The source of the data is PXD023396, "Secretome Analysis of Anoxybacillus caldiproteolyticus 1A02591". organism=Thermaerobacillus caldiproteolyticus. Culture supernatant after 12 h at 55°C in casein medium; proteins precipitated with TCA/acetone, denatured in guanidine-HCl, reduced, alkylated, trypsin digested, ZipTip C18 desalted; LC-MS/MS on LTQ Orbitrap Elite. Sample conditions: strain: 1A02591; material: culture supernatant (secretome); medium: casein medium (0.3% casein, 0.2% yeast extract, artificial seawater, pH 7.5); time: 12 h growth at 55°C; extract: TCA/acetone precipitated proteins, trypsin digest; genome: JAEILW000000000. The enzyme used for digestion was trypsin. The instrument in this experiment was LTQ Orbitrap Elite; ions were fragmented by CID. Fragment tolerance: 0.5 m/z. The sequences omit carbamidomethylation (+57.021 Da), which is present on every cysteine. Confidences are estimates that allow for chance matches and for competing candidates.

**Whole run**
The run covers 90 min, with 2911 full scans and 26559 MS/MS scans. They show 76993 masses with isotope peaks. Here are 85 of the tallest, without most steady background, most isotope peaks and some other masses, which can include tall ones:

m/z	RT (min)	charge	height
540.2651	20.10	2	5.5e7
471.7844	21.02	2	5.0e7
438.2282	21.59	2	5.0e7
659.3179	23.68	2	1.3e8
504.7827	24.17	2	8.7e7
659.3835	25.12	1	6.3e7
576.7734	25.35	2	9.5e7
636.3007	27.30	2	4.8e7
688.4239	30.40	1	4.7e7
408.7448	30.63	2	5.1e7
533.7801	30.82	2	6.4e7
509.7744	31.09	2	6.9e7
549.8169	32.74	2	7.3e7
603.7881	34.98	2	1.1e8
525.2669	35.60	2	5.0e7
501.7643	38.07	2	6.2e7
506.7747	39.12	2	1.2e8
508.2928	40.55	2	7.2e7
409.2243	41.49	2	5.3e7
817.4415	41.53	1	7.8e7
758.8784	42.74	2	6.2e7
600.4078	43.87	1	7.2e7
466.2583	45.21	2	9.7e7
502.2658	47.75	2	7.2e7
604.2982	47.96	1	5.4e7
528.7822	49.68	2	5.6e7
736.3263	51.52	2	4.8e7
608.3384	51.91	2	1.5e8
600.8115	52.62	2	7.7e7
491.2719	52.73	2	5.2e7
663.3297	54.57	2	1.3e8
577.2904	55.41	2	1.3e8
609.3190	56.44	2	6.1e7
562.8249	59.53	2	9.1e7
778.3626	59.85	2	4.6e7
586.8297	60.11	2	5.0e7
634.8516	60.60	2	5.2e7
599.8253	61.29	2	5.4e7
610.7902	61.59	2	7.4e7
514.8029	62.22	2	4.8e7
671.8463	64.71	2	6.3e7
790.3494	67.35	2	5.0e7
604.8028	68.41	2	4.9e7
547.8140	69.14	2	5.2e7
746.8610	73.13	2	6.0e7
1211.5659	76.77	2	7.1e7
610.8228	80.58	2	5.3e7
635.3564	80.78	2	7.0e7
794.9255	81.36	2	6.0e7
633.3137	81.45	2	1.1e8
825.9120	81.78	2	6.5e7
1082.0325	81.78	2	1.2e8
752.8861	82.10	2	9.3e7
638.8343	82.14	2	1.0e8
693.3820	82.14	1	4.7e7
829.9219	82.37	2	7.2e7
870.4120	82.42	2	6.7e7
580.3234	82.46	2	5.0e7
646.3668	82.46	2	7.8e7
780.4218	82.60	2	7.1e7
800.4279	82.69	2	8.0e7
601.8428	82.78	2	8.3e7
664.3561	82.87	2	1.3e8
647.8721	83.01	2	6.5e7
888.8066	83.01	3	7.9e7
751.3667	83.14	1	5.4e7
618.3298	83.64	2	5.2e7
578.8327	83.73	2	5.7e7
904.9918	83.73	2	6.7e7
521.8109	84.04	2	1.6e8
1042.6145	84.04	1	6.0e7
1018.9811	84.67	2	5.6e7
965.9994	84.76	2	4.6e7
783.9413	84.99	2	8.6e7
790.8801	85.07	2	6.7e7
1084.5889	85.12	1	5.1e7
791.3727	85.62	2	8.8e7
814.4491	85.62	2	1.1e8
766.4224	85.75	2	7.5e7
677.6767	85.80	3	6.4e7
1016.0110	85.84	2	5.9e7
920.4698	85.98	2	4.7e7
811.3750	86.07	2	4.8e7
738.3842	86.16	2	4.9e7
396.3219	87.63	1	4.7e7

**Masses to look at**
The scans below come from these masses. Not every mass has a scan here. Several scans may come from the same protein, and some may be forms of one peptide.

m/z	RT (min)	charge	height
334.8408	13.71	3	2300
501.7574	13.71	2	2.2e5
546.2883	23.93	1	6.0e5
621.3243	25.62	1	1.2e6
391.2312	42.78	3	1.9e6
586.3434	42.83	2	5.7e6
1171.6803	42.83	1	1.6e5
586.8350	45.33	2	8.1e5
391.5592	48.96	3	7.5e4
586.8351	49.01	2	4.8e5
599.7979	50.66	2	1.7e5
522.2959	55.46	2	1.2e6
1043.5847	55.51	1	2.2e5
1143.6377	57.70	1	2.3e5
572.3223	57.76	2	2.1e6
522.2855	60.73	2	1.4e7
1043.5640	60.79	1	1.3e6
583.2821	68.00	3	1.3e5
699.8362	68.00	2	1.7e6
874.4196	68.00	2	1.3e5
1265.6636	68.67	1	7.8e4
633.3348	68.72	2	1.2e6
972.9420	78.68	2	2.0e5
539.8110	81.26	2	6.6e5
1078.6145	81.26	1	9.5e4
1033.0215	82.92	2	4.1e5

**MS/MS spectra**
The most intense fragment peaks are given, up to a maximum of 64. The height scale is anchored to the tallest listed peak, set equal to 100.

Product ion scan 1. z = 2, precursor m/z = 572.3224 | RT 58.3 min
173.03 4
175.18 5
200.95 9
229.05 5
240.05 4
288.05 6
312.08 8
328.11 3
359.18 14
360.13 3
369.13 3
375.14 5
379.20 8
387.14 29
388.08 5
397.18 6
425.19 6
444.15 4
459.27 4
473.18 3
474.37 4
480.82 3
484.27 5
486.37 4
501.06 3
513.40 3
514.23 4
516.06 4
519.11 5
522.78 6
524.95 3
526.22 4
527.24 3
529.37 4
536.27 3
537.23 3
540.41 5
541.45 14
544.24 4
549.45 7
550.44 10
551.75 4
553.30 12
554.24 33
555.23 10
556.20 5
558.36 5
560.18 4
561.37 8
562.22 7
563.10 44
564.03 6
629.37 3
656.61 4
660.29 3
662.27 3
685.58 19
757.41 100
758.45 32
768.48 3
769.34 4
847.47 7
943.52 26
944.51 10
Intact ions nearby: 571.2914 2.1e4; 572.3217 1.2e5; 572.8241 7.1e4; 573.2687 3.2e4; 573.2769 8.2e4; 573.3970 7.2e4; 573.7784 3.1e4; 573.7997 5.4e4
Candidate: VTGEPVSVLSR
Match probability: 99%
Fragment matches: 173.03: a2, 175.18: y1, 200.95: b2, 240.05: b3-18, 359.18: a4, 369.13: b4-18, 375.14: y3, 379.20: y7^2+, 387.14: b4, 388.08: b4 isotope, 474.37: y4, 484.27: b5, 522.78: y10^2+, 544.24: y5-17, 561.37: y5, 563.10: prec-18^2+, 660.29: y6, 757.41: y7, 758.45: y7 isotope, 769.34: b8, 943.52: y9, 944.51: y9 isotope

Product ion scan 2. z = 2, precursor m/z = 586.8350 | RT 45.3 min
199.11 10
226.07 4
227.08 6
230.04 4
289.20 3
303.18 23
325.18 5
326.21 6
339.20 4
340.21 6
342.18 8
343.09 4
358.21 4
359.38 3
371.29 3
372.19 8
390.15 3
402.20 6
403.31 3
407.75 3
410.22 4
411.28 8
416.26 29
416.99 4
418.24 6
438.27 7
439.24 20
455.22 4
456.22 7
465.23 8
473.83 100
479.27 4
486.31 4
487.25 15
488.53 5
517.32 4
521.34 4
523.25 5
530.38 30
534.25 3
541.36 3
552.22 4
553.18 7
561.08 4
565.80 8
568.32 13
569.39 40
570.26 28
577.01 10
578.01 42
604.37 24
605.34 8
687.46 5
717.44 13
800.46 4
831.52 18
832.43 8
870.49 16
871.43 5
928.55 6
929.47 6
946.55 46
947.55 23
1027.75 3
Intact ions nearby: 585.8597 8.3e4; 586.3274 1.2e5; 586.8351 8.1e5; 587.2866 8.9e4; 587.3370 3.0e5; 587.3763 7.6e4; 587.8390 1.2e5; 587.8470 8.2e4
Candidate: ILN[Deamidated]NLSVDRK
Match probability: 98%
Fragment matches: 199.11: a2, 303.18: y2, 325.18: b3-17, 342.18: b3, 416.26: y7^2+, 418.24: y3, 438.27: b4-18, 439.24: b4-17, 456.22: b4, 473.83: y8^2+, 517.32: y4, 530.38: y9^2+, 541.36: a5, 569.39: b5, 578.01: prec-18^2+, 604.37: y5, 605.34: y5 isotope, 717.44: y6, 831.52: y7, 832.43: y7 isotope, 870.49: b8, 871.43: b8 isotope, 928.55: y8-18, 929.47: y8-17, 946.55: y8, 947.55: y8 isotope

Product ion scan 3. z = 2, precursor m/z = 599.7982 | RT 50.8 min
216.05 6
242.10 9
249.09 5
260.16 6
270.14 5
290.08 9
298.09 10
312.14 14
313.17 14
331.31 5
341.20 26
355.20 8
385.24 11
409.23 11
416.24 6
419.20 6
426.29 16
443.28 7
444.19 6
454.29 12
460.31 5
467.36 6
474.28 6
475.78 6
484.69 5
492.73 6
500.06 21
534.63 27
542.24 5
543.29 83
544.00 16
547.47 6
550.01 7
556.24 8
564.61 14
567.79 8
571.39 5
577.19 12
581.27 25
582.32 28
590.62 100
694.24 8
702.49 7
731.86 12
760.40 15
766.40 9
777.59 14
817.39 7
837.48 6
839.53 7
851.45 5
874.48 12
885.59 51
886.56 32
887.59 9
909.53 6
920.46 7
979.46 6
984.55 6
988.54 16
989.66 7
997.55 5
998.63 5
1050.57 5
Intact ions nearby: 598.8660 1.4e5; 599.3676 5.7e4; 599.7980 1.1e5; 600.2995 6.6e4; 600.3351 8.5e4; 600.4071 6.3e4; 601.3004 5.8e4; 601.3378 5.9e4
Candidate: IPNGGPMIEDR
Match probability: 95%
Fragment matches: 290.08: y2, 409.23: y7^2+, 419.20: y3, 543.29: y10^2+, 590.62: prec-18^2+, 760.40: y6, 817.39: y7, 874.48: y8, 909.53: b9, 988.54: y9, 989.66: y9 isotope

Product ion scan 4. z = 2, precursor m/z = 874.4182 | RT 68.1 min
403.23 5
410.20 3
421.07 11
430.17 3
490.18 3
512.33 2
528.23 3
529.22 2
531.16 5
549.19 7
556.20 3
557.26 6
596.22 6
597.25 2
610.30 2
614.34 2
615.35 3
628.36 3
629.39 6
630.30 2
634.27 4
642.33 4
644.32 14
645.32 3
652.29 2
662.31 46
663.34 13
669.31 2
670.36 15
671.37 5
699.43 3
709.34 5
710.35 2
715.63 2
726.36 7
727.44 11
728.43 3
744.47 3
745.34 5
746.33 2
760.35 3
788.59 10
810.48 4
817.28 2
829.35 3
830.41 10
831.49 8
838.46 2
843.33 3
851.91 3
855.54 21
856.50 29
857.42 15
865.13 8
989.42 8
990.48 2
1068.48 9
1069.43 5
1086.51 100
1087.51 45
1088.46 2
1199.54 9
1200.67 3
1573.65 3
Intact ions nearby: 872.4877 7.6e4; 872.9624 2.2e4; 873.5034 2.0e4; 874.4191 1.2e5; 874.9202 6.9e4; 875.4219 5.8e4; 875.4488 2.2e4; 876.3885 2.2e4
Candidate: GDFTKIPN[Deamidated]GGPMIEDR
Match probability: 90%
Fragment matches: 403.23: b4-18, 421.07: b4, 531.16: b5-18, 549.19: b5, 634.27: a6, 644.32: b6-18, 662.31: b6, 760.35: y6, 788.59: y14^2+, 817.28: y7, 856.50: b8-18 or y8-18, 989.42: y9, 990.48: y9 isotope, 1068.48: b11-17 or y10-18, 1086.51: y10, 1087.51: y10 isotope, 1199.54: y11, 1200.67: y11 isotope, 1573.65: b15

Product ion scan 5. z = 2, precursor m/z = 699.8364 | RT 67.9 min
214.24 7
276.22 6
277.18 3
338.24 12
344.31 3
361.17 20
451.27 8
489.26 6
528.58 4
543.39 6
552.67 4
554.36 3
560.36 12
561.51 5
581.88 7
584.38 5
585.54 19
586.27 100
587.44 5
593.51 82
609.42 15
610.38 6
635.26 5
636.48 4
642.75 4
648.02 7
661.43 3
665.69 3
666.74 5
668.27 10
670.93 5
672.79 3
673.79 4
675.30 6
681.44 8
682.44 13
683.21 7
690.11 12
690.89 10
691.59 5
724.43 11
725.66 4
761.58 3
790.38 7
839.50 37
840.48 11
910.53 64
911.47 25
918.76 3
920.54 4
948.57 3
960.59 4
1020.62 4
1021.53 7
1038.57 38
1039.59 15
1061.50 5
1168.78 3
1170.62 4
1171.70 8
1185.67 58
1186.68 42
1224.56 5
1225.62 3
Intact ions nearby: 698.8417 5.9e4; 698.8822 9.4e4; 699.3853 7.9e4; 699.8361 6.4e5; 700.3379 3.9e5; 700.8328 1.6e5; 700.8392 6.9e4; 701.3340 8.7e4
Candidate: NVFQADDGTLYR
Match probability: 99%
Fragment matches: 214.24: b2, 338.24: y2, 344.31: b3-17, 361.17: b3, 451.27: y3, 489.26: b4, 543.39: b5-17, 560.36: b5, 561.51: b5 isotope, 593.51: y10^2+, 609.42: y5, 610.38: y5 isotope, 675.30: b6, 724.43: y6, 790.38: b7, 839.50: y7, 840.48: y7 isotope, 910.53: y8, 911.47: y8 isotope, 948.57: b9, 1020.62: y9-18, 1021.53: y9-17, 1038.57: y9, 1039.59: y9 isotope, 1061.50: b10, 1185.67: y10, 1186.68: y10 isotope, 1224.56: b11, 1225.62: b11 isotope

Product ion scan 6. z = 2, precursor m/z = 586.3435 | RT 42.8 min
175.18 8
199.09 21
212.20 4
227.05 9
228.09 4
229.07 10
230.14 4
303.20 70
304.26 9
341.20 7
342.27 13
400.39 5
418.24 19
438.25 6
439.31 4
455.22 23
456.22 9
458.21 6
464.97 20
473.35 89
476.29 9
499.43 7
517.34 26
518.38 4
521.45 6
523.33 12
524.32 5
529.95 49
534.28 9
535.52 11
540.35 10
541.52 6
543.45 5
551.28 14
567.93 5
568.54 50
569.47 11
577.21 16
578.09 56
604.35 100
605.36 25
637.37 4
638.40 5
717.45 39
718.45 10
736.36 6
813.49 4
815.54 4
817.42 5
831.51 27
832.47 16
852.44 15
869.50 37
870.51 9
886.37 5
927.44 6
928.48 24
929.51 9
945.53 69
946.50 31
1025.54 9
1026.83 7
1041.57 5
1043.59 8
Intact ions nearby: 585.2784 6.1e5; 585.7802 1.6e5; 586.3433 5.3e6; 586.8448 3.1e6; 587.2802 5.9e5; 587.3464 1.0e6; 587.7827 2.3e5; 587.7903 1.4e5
Compared with scan 2, this peptide measures about 0.98 Da lighter. Recurring here: that scan's y2, y3, y4, y5, y6, y7, y8^2+ and y9^2+.
Candidate: ILNNLSVDRK
Match probability: 99%
Fragment matches: 199.09: a2, 227.05: b2, 303.20: y2, 341.20: b3, 418.24: y3, 438.25: b4-17, 455.22: b4, 456.22: b4 isotope, 473.35: y8^2+, 517.34: y4, 518.38: y4 isotope, 529.95: y9^2+, 540.35: a5, 551.28: b5-17, 568.54: b5, 569.47: b5 isotope, 577.21: prec-18^2+, 604.35: y5, 605.36: y5 isotope, 637.37: b6-18, 638.40: b6-17, 717.45: y6, 718.45: y6 isotope, 736.36: b7-18, 813.49: y7-18, 831.51: y7, 832.47: y7 isotope, 852.44: b8-17, 869.50: b8, 870.51: b8 isotope, 927.44: y8-18, 928.48: y8-17, 929.51: y8-17 isotope, 945.53: y8, 946.50: y8 isotope, 1025.54: b9, 1041.57: y9-17

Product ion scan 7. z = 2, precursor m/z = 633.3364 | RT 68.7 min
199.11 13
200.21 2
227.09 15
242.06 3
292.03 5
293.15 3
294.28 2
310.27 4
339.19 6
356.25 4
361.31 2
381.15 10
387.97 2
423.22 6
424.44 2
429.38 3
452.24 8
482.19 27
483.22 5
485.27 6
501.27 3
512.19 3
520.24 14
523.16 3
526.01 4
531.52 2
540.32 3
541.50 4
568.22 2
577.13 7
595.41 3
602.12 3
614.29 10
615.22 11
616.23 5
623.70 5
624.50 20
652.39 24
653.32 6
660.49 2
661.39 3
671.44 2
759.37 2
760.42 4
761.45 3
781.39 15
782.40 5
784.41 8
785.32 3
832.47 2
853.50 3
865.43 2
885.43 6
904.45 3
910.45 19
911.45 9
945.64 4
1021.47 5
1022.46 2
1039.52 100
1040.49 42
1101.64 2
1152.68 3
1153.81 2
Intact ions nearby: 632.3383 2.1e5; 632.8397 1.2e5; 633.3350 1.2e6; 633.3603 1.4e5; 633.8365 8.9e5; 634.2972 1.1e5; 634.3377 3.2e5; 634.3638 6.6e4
Candidate: IIEEEGITSFK
Match probability: 99%
Fragment matches: 199.11: a2, 227.09: b2, 356.25: b3, 381.15: y3, 482.19: y4, 483.22: y4 isotope, 485.27: b4, 520.24: y9^2+, 595.41: y5, 614.29: b5, 624.50: prec-18^2+, 652.39: y6, 671.44: b6, 781.39: y7, 782.40: y7 isotope, 784.41: b7, 785.32: b7 isotope, 885.43: b8, 910.45: y8, 911.45: y8 isotope, 1021.47: y9-18, 1039.52: y9, 1040.49: y9 isotope, 1152.68: y10, 1153.81: y10 isotope

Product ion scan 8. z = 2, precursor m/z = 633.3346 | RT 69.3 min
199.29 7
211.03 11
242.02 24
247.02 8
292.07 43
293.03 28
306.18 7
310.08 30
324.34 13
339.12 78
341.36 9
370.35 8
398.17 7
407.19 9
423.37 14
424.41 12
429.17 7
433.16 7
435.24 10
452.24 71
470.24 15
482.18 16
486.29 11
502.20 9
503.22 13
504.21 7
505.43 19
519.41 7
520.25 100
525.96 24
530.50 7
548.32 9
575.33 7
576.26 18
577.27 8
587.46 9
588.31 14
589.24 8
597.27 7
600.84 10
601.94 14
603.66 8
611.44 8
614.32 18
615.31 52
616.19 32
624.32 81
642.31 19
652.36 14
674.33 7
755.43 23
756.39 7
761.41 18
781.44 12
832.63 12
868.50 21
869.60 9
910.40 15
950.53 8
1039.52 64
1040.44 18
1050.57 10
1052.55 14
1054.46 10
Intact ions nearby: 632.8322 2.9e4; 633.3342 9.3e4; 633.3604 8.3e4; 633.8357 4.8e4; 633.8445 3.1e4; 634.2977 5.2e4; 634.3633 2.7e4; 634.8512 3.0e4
Same precursor as scan 7. Shared peaks include scan 7's b5, y4, y6, y7, y8, y9 and y9^2+.
Candidate: IIEEEGITSFK
Match probability: 99%
Fragment matches: 199.29: a2, 482.18: y4, 520.25: y9^2+, 597.27: b5-17, 614.32: b5, 624.32: prec-18^2+, 652.36: y6, 781.44: y7, 910.40: y8, 1039.52: y9, 1040.44: y9 isotope

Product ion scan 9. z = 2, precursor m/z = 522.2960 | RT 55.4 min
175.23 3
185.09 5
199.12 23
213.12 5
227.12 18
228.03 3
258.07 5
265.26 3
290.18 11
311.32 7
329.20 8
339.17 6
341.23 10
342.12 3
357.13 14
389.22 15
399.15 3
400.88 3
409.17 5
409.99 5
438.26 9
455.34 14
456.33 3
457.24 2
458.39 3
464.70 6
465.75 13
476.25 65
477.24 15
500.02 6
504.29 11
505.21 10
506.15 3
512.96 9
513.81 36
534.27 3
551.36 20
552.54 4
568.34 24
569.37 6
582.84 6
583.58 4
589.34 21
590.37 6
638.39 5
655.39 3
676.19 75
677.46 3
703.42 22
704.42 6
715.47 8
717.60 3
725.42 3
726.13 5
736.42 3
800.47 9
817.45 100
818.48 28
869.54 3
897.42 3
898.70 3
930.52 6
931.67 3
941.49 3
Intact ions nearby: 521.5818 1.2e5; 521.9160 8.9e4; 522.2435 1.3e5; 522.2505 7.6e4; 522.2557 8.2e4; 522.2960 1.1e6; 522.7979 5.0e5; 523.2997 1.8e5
Against scan 6, this peptide measures about 128.09 Da lighter. Recurring here: that scan's b2, b3, b4, b5 and b8. Moved by the same mass: that scan's y2 to 175.23 (y1 here), y3 to 290.18 (y2 here), y4 to 389.22 (y3 here), y5 to 476.25 (y4 here), y6 to 589.34 (y5 here).
Candidate: ILNNLSVDR
Match probability: 99%
Fragment matches: 175.23: y1, 199.12: a2, 227.12: b2, 290.18: y2, 341.23: b3, 389.22: y3, 409.17: y7^2+, 438.26: b4-17, 455.34: b4, 456.33: b4 isotope, 465.75: y8^2+, 476.25: y4, 477.24: y4 isotope, 551.36: b5-17, 552.54: b5-17 isotope, 568.34: b5, 569.37: b5 isotope, 589.34: y5, 590.37: y5 isotope, 638.39: b6-17, 655.39: b6, 703.42: y6, 704.42: y6 isotope, 736.42: b7-18, 800.47: y7-17, 817.45: y7, 818.48: y7 isotope, 869.54: b8, 930.52: y8, 931.67: y8 isotope

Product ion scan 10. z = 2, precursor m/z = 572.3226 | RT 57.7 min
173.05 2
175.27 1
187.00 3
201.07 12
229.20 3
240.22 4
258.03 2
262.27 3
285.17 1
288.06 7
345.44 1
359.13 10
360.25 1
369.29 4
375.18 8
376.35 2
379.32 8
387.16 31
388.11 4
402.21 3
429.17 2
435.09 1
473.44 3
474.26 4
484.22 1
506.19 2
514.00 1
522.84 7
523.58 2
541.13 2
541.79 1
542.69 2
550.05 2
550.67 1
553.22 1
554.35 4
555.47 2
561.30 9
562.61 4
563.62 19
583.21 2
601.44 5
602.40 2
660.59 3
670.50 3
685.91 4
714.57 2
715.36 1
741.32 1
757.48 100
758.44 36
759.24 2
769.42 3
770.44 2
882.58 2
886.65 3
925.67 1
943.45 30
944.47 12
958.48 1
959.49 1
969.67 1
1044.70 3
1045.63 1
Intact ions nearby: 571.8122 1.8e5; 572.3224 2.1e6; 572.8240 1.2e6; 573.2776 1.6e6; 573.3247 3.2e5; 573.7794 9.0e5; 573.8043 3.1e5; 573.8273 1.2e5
The same precursor as scan 1. Recurring here: that scan's b8, y3, y4, y5, y7, y7^2+, y9 and y10^2+.
Candidate: VTGEPVSVLSR
Match probability: 99%
Fragment matches: 173.05: a2, 201.07: b2, 240.22: b3-18, 359.13: a4, 375.18: y3, 376.35: y3 isotope, 379.32: y7^2+, 387.16: b4, 388.11: b4 isotope, 474.26: y4, 484.22: b5, 522.84: y10^2+, 561.30: y5, 563.62: prec-18^2+, 583.21: b6, 757.48: y7, 758.44: y7 isotope, 769.42: b8, 770.44: b8 isotope, 943.45: y9, 944.47: y9 isotope

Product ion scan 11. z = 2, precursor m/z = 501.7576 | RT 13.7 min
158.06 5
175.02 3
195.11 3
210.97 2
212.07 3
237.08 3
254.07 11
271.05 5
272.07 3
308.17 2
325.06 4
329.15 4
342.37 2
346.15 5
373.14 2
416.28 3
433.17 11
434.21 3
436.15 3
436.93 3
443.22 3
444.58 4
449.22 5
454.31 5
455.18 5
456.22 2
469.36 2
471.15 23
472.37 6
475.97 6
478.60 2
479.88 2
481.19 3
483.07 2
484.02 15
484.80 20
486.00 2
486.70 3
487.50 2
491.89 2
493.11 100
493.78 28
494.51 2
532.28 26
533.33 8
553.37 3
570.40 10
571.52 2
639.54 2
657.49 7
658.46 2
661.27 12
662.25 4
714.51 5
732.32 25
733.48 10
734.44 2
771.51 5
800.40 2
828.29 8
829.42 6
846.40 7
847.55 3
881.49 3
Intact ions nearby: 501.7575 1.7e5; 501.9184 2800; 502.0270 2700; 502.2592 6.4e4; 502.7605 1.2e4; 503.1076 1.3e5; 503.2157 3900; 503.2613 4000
Candidate: NRAEVSGGGR
Match probability: 99%
Fragment matches: 158.06: y1-17, 175.02: y1, 254.07: b2-17, 325.06: b3-17, 346.15: y4, 433.17: y5, 434.21: y5 isotope, 443.22: a4, 454.31: b4-17, 471.15: b4, 493.11: prec-18^2+, 532.28: y6, 533.33: y6 isotope, 570.40: b5, 571.52: b5 isotope, 661.27: y7, 662.25: y7 isotope, 732.32: y8, 733.48: y8 isotope, 800.40: a9, 828.29: b9

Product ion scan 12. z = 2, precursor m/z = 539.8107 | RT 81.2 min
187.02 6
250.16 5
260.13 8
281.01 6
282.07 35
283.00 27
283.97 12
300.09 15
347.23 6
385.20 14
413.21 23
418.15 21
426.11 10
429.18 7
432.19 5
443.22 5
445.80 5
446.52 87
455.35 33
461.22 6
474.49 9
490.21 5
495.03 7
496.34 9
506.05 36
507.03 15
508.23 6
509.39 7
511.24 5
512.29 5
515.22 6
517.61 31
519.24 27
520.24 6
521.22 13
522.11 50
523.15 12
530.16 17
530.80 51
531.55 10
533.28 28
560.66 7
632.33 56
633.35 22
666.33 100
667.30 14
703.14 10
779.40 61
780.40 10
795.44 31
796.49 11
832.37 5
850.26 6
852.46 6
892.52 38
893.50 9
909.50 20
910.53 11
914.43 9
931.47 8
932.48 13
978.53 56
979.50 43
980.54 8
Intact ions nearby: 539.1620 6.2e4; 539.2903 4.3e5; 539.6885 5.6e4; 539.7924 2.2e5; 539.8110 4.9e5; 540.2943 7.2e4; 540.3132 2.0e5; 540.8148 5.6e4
Candidate: VSILFSEGVK
Match probability: 98%
Fragment matches: 187.02: b2, 260.13: y5^2+, 282.07: b3-18, 300.09: b3, 385.20: a4, 413.21: b4, 432.19: y4, 490.21: y9^2+, 519.24: y5, 520.24: y5 isotope, 530.80: prec-18^2+, 666.33: y6, 667.30: y6 isotope, 779.40: y7, 780.40: y7 isotope, 892.52: y8, 893.50: y8 isotope, 914.43: b9-18, 932.48: b9, 979.50: y9, 980.54: y9 isotope

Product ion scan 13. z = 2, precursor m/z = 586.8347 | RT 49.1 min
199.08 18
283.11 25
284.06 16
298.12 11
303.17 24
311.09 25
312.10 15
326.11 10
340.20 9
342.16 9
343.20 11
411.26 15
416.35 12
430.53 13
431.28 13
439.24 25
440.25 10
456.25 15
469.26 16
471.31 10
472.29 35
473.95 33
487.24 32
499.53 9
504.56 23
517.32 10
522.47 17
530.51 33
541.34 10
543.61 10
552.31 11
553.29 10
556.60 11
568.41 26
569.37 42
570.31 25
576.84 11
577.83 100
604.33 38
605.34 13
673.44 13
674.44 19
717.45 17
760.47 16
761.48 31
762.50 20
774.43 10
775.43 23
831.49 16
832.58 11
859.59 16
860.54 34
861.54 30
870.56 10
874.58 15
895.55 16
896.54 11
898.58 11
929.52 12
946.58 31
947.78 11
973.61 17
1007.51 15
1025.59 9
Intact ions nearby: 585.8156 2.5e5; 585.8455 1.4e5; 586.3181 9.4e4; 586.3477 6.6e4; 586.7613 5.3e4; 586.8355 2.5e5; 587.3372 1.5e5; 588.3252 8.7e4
Same precursor as scan 2, but 4 min later. Shared peaks include that scan's y4, y5, y6, y7, y7^2+, y8, y8^2+ and y9^2+.
Candidate: ILN[Deamidated]NLSVDRK
Match probability: 95%
Fragment matches: 303.17: y2, 342.16: b3, 416.35: y7^2+, 439.24: b4-17, 440.25: b4-17 isotope, 456.25: b4, 473.95: y8^2+, 517.32: y4, 530.51: y9^2+, 552.31: b5-17, 569.37: b5, 577.83: prec-18^2+, 604.33: y5, 605.34: y5 isotope, 717.45: y6, 831.49: y7, 832.58: y7 isotope, 870.56: b8, 929.52: y8-17, 946.58: y8, 947.78: y8 isotope

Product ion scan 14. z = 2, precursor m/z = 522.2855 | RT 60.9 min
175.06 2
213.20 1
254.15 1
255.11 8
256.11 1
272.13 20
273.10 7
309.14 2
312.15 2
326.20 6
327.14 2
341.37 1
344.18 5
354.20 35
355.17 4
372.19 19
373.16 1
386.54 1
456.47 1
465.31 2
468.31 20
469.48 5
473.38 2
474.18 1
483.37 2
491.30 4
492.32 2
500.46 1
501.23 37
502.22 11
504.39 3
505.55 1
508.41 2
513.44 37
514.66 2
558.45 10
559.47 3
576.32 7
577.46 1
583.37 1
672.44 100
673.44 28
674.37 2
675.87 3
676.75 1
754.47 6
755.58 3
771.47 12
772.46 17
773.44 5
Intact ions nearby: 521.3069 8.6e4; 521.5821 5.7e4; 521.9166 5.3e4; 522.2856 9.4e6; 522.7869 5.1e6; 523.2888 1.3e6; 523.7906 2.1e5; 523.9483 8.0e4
Candidate: GGGTVFGPVPR
Match probability: 99%
Fragment matches: 175.06: y1, 255.11: b4-18, 272.13: y2, 273.10: b4, 344.18: a5, 354.20: b5-18 or y3-17, 372.19: b5, 373.16: b5 isotope, 465.31: y9^2+, 468.31: y4, 469.48: y4 isotope, 491.30: a6, 501.23: b6-18, 502.22: b6-18 isotope, 513.44: prec-18^2+, 576.32: b7, 577.46: b7 isotope, 672.44: y6, 771.47: y7, 772.46: b9, 773.44: b9 isotope

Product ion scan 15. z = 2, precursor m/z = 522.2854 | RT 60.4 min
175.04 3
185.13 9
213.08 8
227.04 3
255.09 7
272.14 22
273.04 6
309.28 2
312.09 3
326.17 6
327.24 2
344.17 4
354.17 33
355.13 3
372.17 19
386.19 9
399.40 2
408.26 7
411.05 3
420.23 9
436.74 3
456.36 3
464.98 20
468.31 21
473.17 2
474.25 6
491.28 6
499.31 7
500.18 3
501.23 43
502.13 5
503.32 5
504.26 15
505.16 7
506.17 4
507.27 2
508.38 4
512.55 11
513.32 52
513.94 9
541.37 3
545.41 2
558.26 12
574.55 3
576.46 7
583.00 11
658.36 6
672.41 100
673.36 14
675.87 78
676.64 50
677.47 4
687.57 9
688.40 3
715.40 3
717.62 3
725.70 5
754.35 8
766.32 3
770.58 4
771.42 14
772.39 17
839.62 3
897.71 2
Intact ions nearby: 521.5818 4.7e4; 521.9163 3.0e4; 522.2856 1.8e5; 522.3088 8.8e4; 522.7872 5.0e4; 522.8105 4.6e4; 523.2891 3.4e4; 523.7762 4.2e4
The same precursor as scan 14. Shared peaks include scan 14's b5, b9, y1, y2, y4, y6 and y7.
Candidate: GGGTVFGPVPR
Match probability: 99%
Fragment matches: 175.04: y1, 272.14: y2, 344.17: a5, 354.17: b5-18 or y3-17, 372.17: b5, 386.19: y7^2+, 436.74: y8^2+, 468.31: y4, 491.28: a6, 501.23: b6-18, 502.13: b6-18 isotope, 508.38: y5-17, 513.32: prec-18^2+, 558.26: b7-18, 672.41: y6, 673.36: b8, 771.42: y7, 772.39: b9

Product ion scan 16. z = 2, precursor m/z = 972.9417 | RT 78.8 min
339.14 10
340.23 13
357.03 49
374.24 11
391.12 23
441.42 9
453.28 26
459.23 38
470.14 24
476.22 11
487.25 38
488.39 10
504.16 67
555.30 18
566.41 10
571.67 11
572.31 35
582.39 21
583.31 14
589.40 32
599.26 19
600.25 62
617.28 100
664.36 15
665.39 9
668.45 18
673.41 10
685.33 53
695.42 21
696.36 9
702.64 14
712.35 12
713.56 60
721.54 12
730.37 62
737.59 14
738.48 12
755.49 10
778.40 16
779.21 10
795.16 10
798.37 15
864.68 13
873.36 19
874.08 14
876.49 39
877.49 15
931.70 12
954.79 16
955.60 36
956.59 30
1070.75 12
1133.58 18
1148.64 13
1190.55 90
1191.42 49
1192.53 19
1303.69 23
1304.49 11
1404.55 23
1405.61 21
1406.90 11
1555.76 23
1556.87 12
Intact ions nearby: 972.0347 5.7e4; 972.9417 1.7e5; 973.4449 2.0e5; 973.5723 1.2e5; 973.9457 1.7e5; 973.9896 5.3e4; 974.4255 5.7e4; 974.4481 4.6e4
Candidate: NGQLQTLGSDQCSFDFK
Match probability: 90%
Fragment matches: 737.59: b7-18, 755.49: b7, 1133.58: y9, 1190.55: y10, 1191.42: y10 isotope, 1303.69: y11, 1404.55: y12, 1405.61: y12 isotope

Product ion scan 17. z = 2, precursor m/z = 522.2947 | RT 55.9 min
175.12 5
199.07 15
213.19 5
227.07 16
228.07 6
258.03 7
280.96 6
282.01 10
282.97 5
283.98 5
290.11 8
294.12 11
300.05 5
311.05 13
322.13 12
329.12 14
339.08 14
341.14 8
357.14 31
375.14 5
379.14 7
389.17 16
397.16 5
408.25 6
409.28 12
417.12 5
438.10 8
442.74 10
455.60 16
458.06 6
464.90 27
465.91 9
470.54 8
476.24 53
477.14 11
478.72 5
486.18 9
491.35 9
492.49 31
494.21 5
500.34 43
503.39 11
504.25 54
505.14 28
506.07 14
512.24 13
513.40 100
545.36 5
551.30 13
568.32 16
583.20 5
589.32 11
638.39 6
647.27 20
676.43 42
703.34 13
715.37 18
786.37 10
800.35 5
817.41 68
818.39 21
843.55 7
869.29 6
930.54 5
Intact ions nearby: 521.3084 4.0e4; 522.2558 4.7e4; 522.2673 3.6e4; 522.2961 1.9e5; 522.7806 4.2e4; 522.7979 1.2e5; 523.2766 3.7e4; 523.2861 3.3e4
Same precursor as scan 9. Recurring here: scan 9's y2, y3, y4, y5, y6, y7, y7^2+ and y8.
Candidate: ILNNLSVDR
Match probability: 99%
Fragment matches: 175.12: y1, 199.07: a2, 227.07: b2, 290.11: y2, 341.14: b3, 389.17: y3, 409.28: y7^2+, 476.24: y4, 477.14: y4 isotope, 513.40: prec-18^2+, 551.30: b5-17, 568.32: b5, 589.32: y5, 638.39: b6-17, 703.34: y6, 800.35: y7-17, 817.41: y7, 818.39: y7 isotope, 930.54: y8

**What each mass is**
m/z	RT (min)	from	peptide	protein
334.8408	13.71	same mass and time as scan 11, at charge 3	NRAEVSGGGR	rplD
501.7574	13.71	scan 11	NRAEVSGGGR	rplD
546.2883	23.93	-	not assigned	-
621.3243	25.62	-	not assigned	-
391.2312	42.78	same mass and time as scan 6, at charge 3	ILNNLSVDRK	rplD
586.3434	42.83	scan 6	ILNNLSVDRK	rplD
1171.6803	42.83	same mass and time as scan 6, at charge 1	ILNNLSVDRK	rplD
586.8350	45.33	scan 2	ILN[Deamidated]NLSVDRK	rplD
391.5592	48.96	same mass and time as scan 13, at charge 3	ILN[Deamidated]NLSVDRK	rplD
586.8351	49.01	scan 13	ILN[Deamidated]NLSVDRK	rplD
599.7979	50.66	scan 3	IPNGGPMIEDR	Dihydropyrimidinase (A0A7V9Z8T4)
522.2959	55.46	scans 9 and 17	ILNNLSVDR	rplD
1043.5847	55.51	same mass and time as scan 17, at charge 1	ILNNLSVDR	rplD
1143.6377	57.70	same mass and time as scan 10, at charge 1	VTGEPVSVLSR	Dihydropyrimidinase (A0A7V9Z8T4)
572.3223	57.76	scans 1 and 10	VTGEPVSVLSR	Dihydropyrimidinase (A0A7V9Z8T4)
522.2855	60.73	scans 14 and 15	GGGTVFGPVPR	rplD
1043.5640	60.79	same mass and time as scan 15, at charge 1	GGGTVFGPVPR	rplD
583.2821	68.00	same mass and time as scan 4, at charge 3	GDFTKIPN[Deamidated]GGPMIEDR	Dihydropyrimidinase (A0A7V9Z8T4)
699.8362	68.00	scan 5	NVFQADDGTLYR	Dihydropyrimidinase (A0A7V9Z8T4)
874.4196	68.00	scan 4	GDFTKIPN[Deamidated]GGPMIEDR	Dihydropyrimidinase (A0A7V9Z8T4)
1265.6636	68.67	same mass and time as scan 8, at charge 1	IIEEEGITSFK	Dihydropyrimidinase (A0A7V9Z8T4)
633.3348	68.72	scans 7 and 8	IIEEEGITSFK	Dihydropyrimidinase (A0A7V9Z8T4)
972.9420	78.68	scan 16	NGQLQTLGSDQCSFDFK	Dihydropyrimidinase (A0A7V9Z8T4)
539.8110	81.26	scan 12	VSILFSEGVK	Dihydropyrimidinase (A0A7V9Z8T4)
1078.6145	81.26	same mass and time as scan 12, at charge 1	VSILFSEGVK	Dihydropyrimidinase (A0A7V9Z8T4)
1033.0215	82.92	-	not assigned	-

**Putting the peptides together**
- Scans 1, 3, 4, 5, 7, 8, 10, 12 and 16: 7 peptides of Dihydropyrimidinase (HNR31_002871, A0A7V9Z8T4, Thermaerobacillus caldiproteolyticus). These scans cover residues 140-150, 157-168, 306-322, 330-355 and 423-433 of its 472 residues.
- Scans 2, 6, 9, 11, 13, 14, 15 and 17: 4 peptides of Large ribosomal subunit protein uL4 (rplD, A0A7V9Z9Y2, Thermaerobacillus caldiproteolyticus). These scans cover residues 53-62, 85-95 and 142-151 of its 207 residues.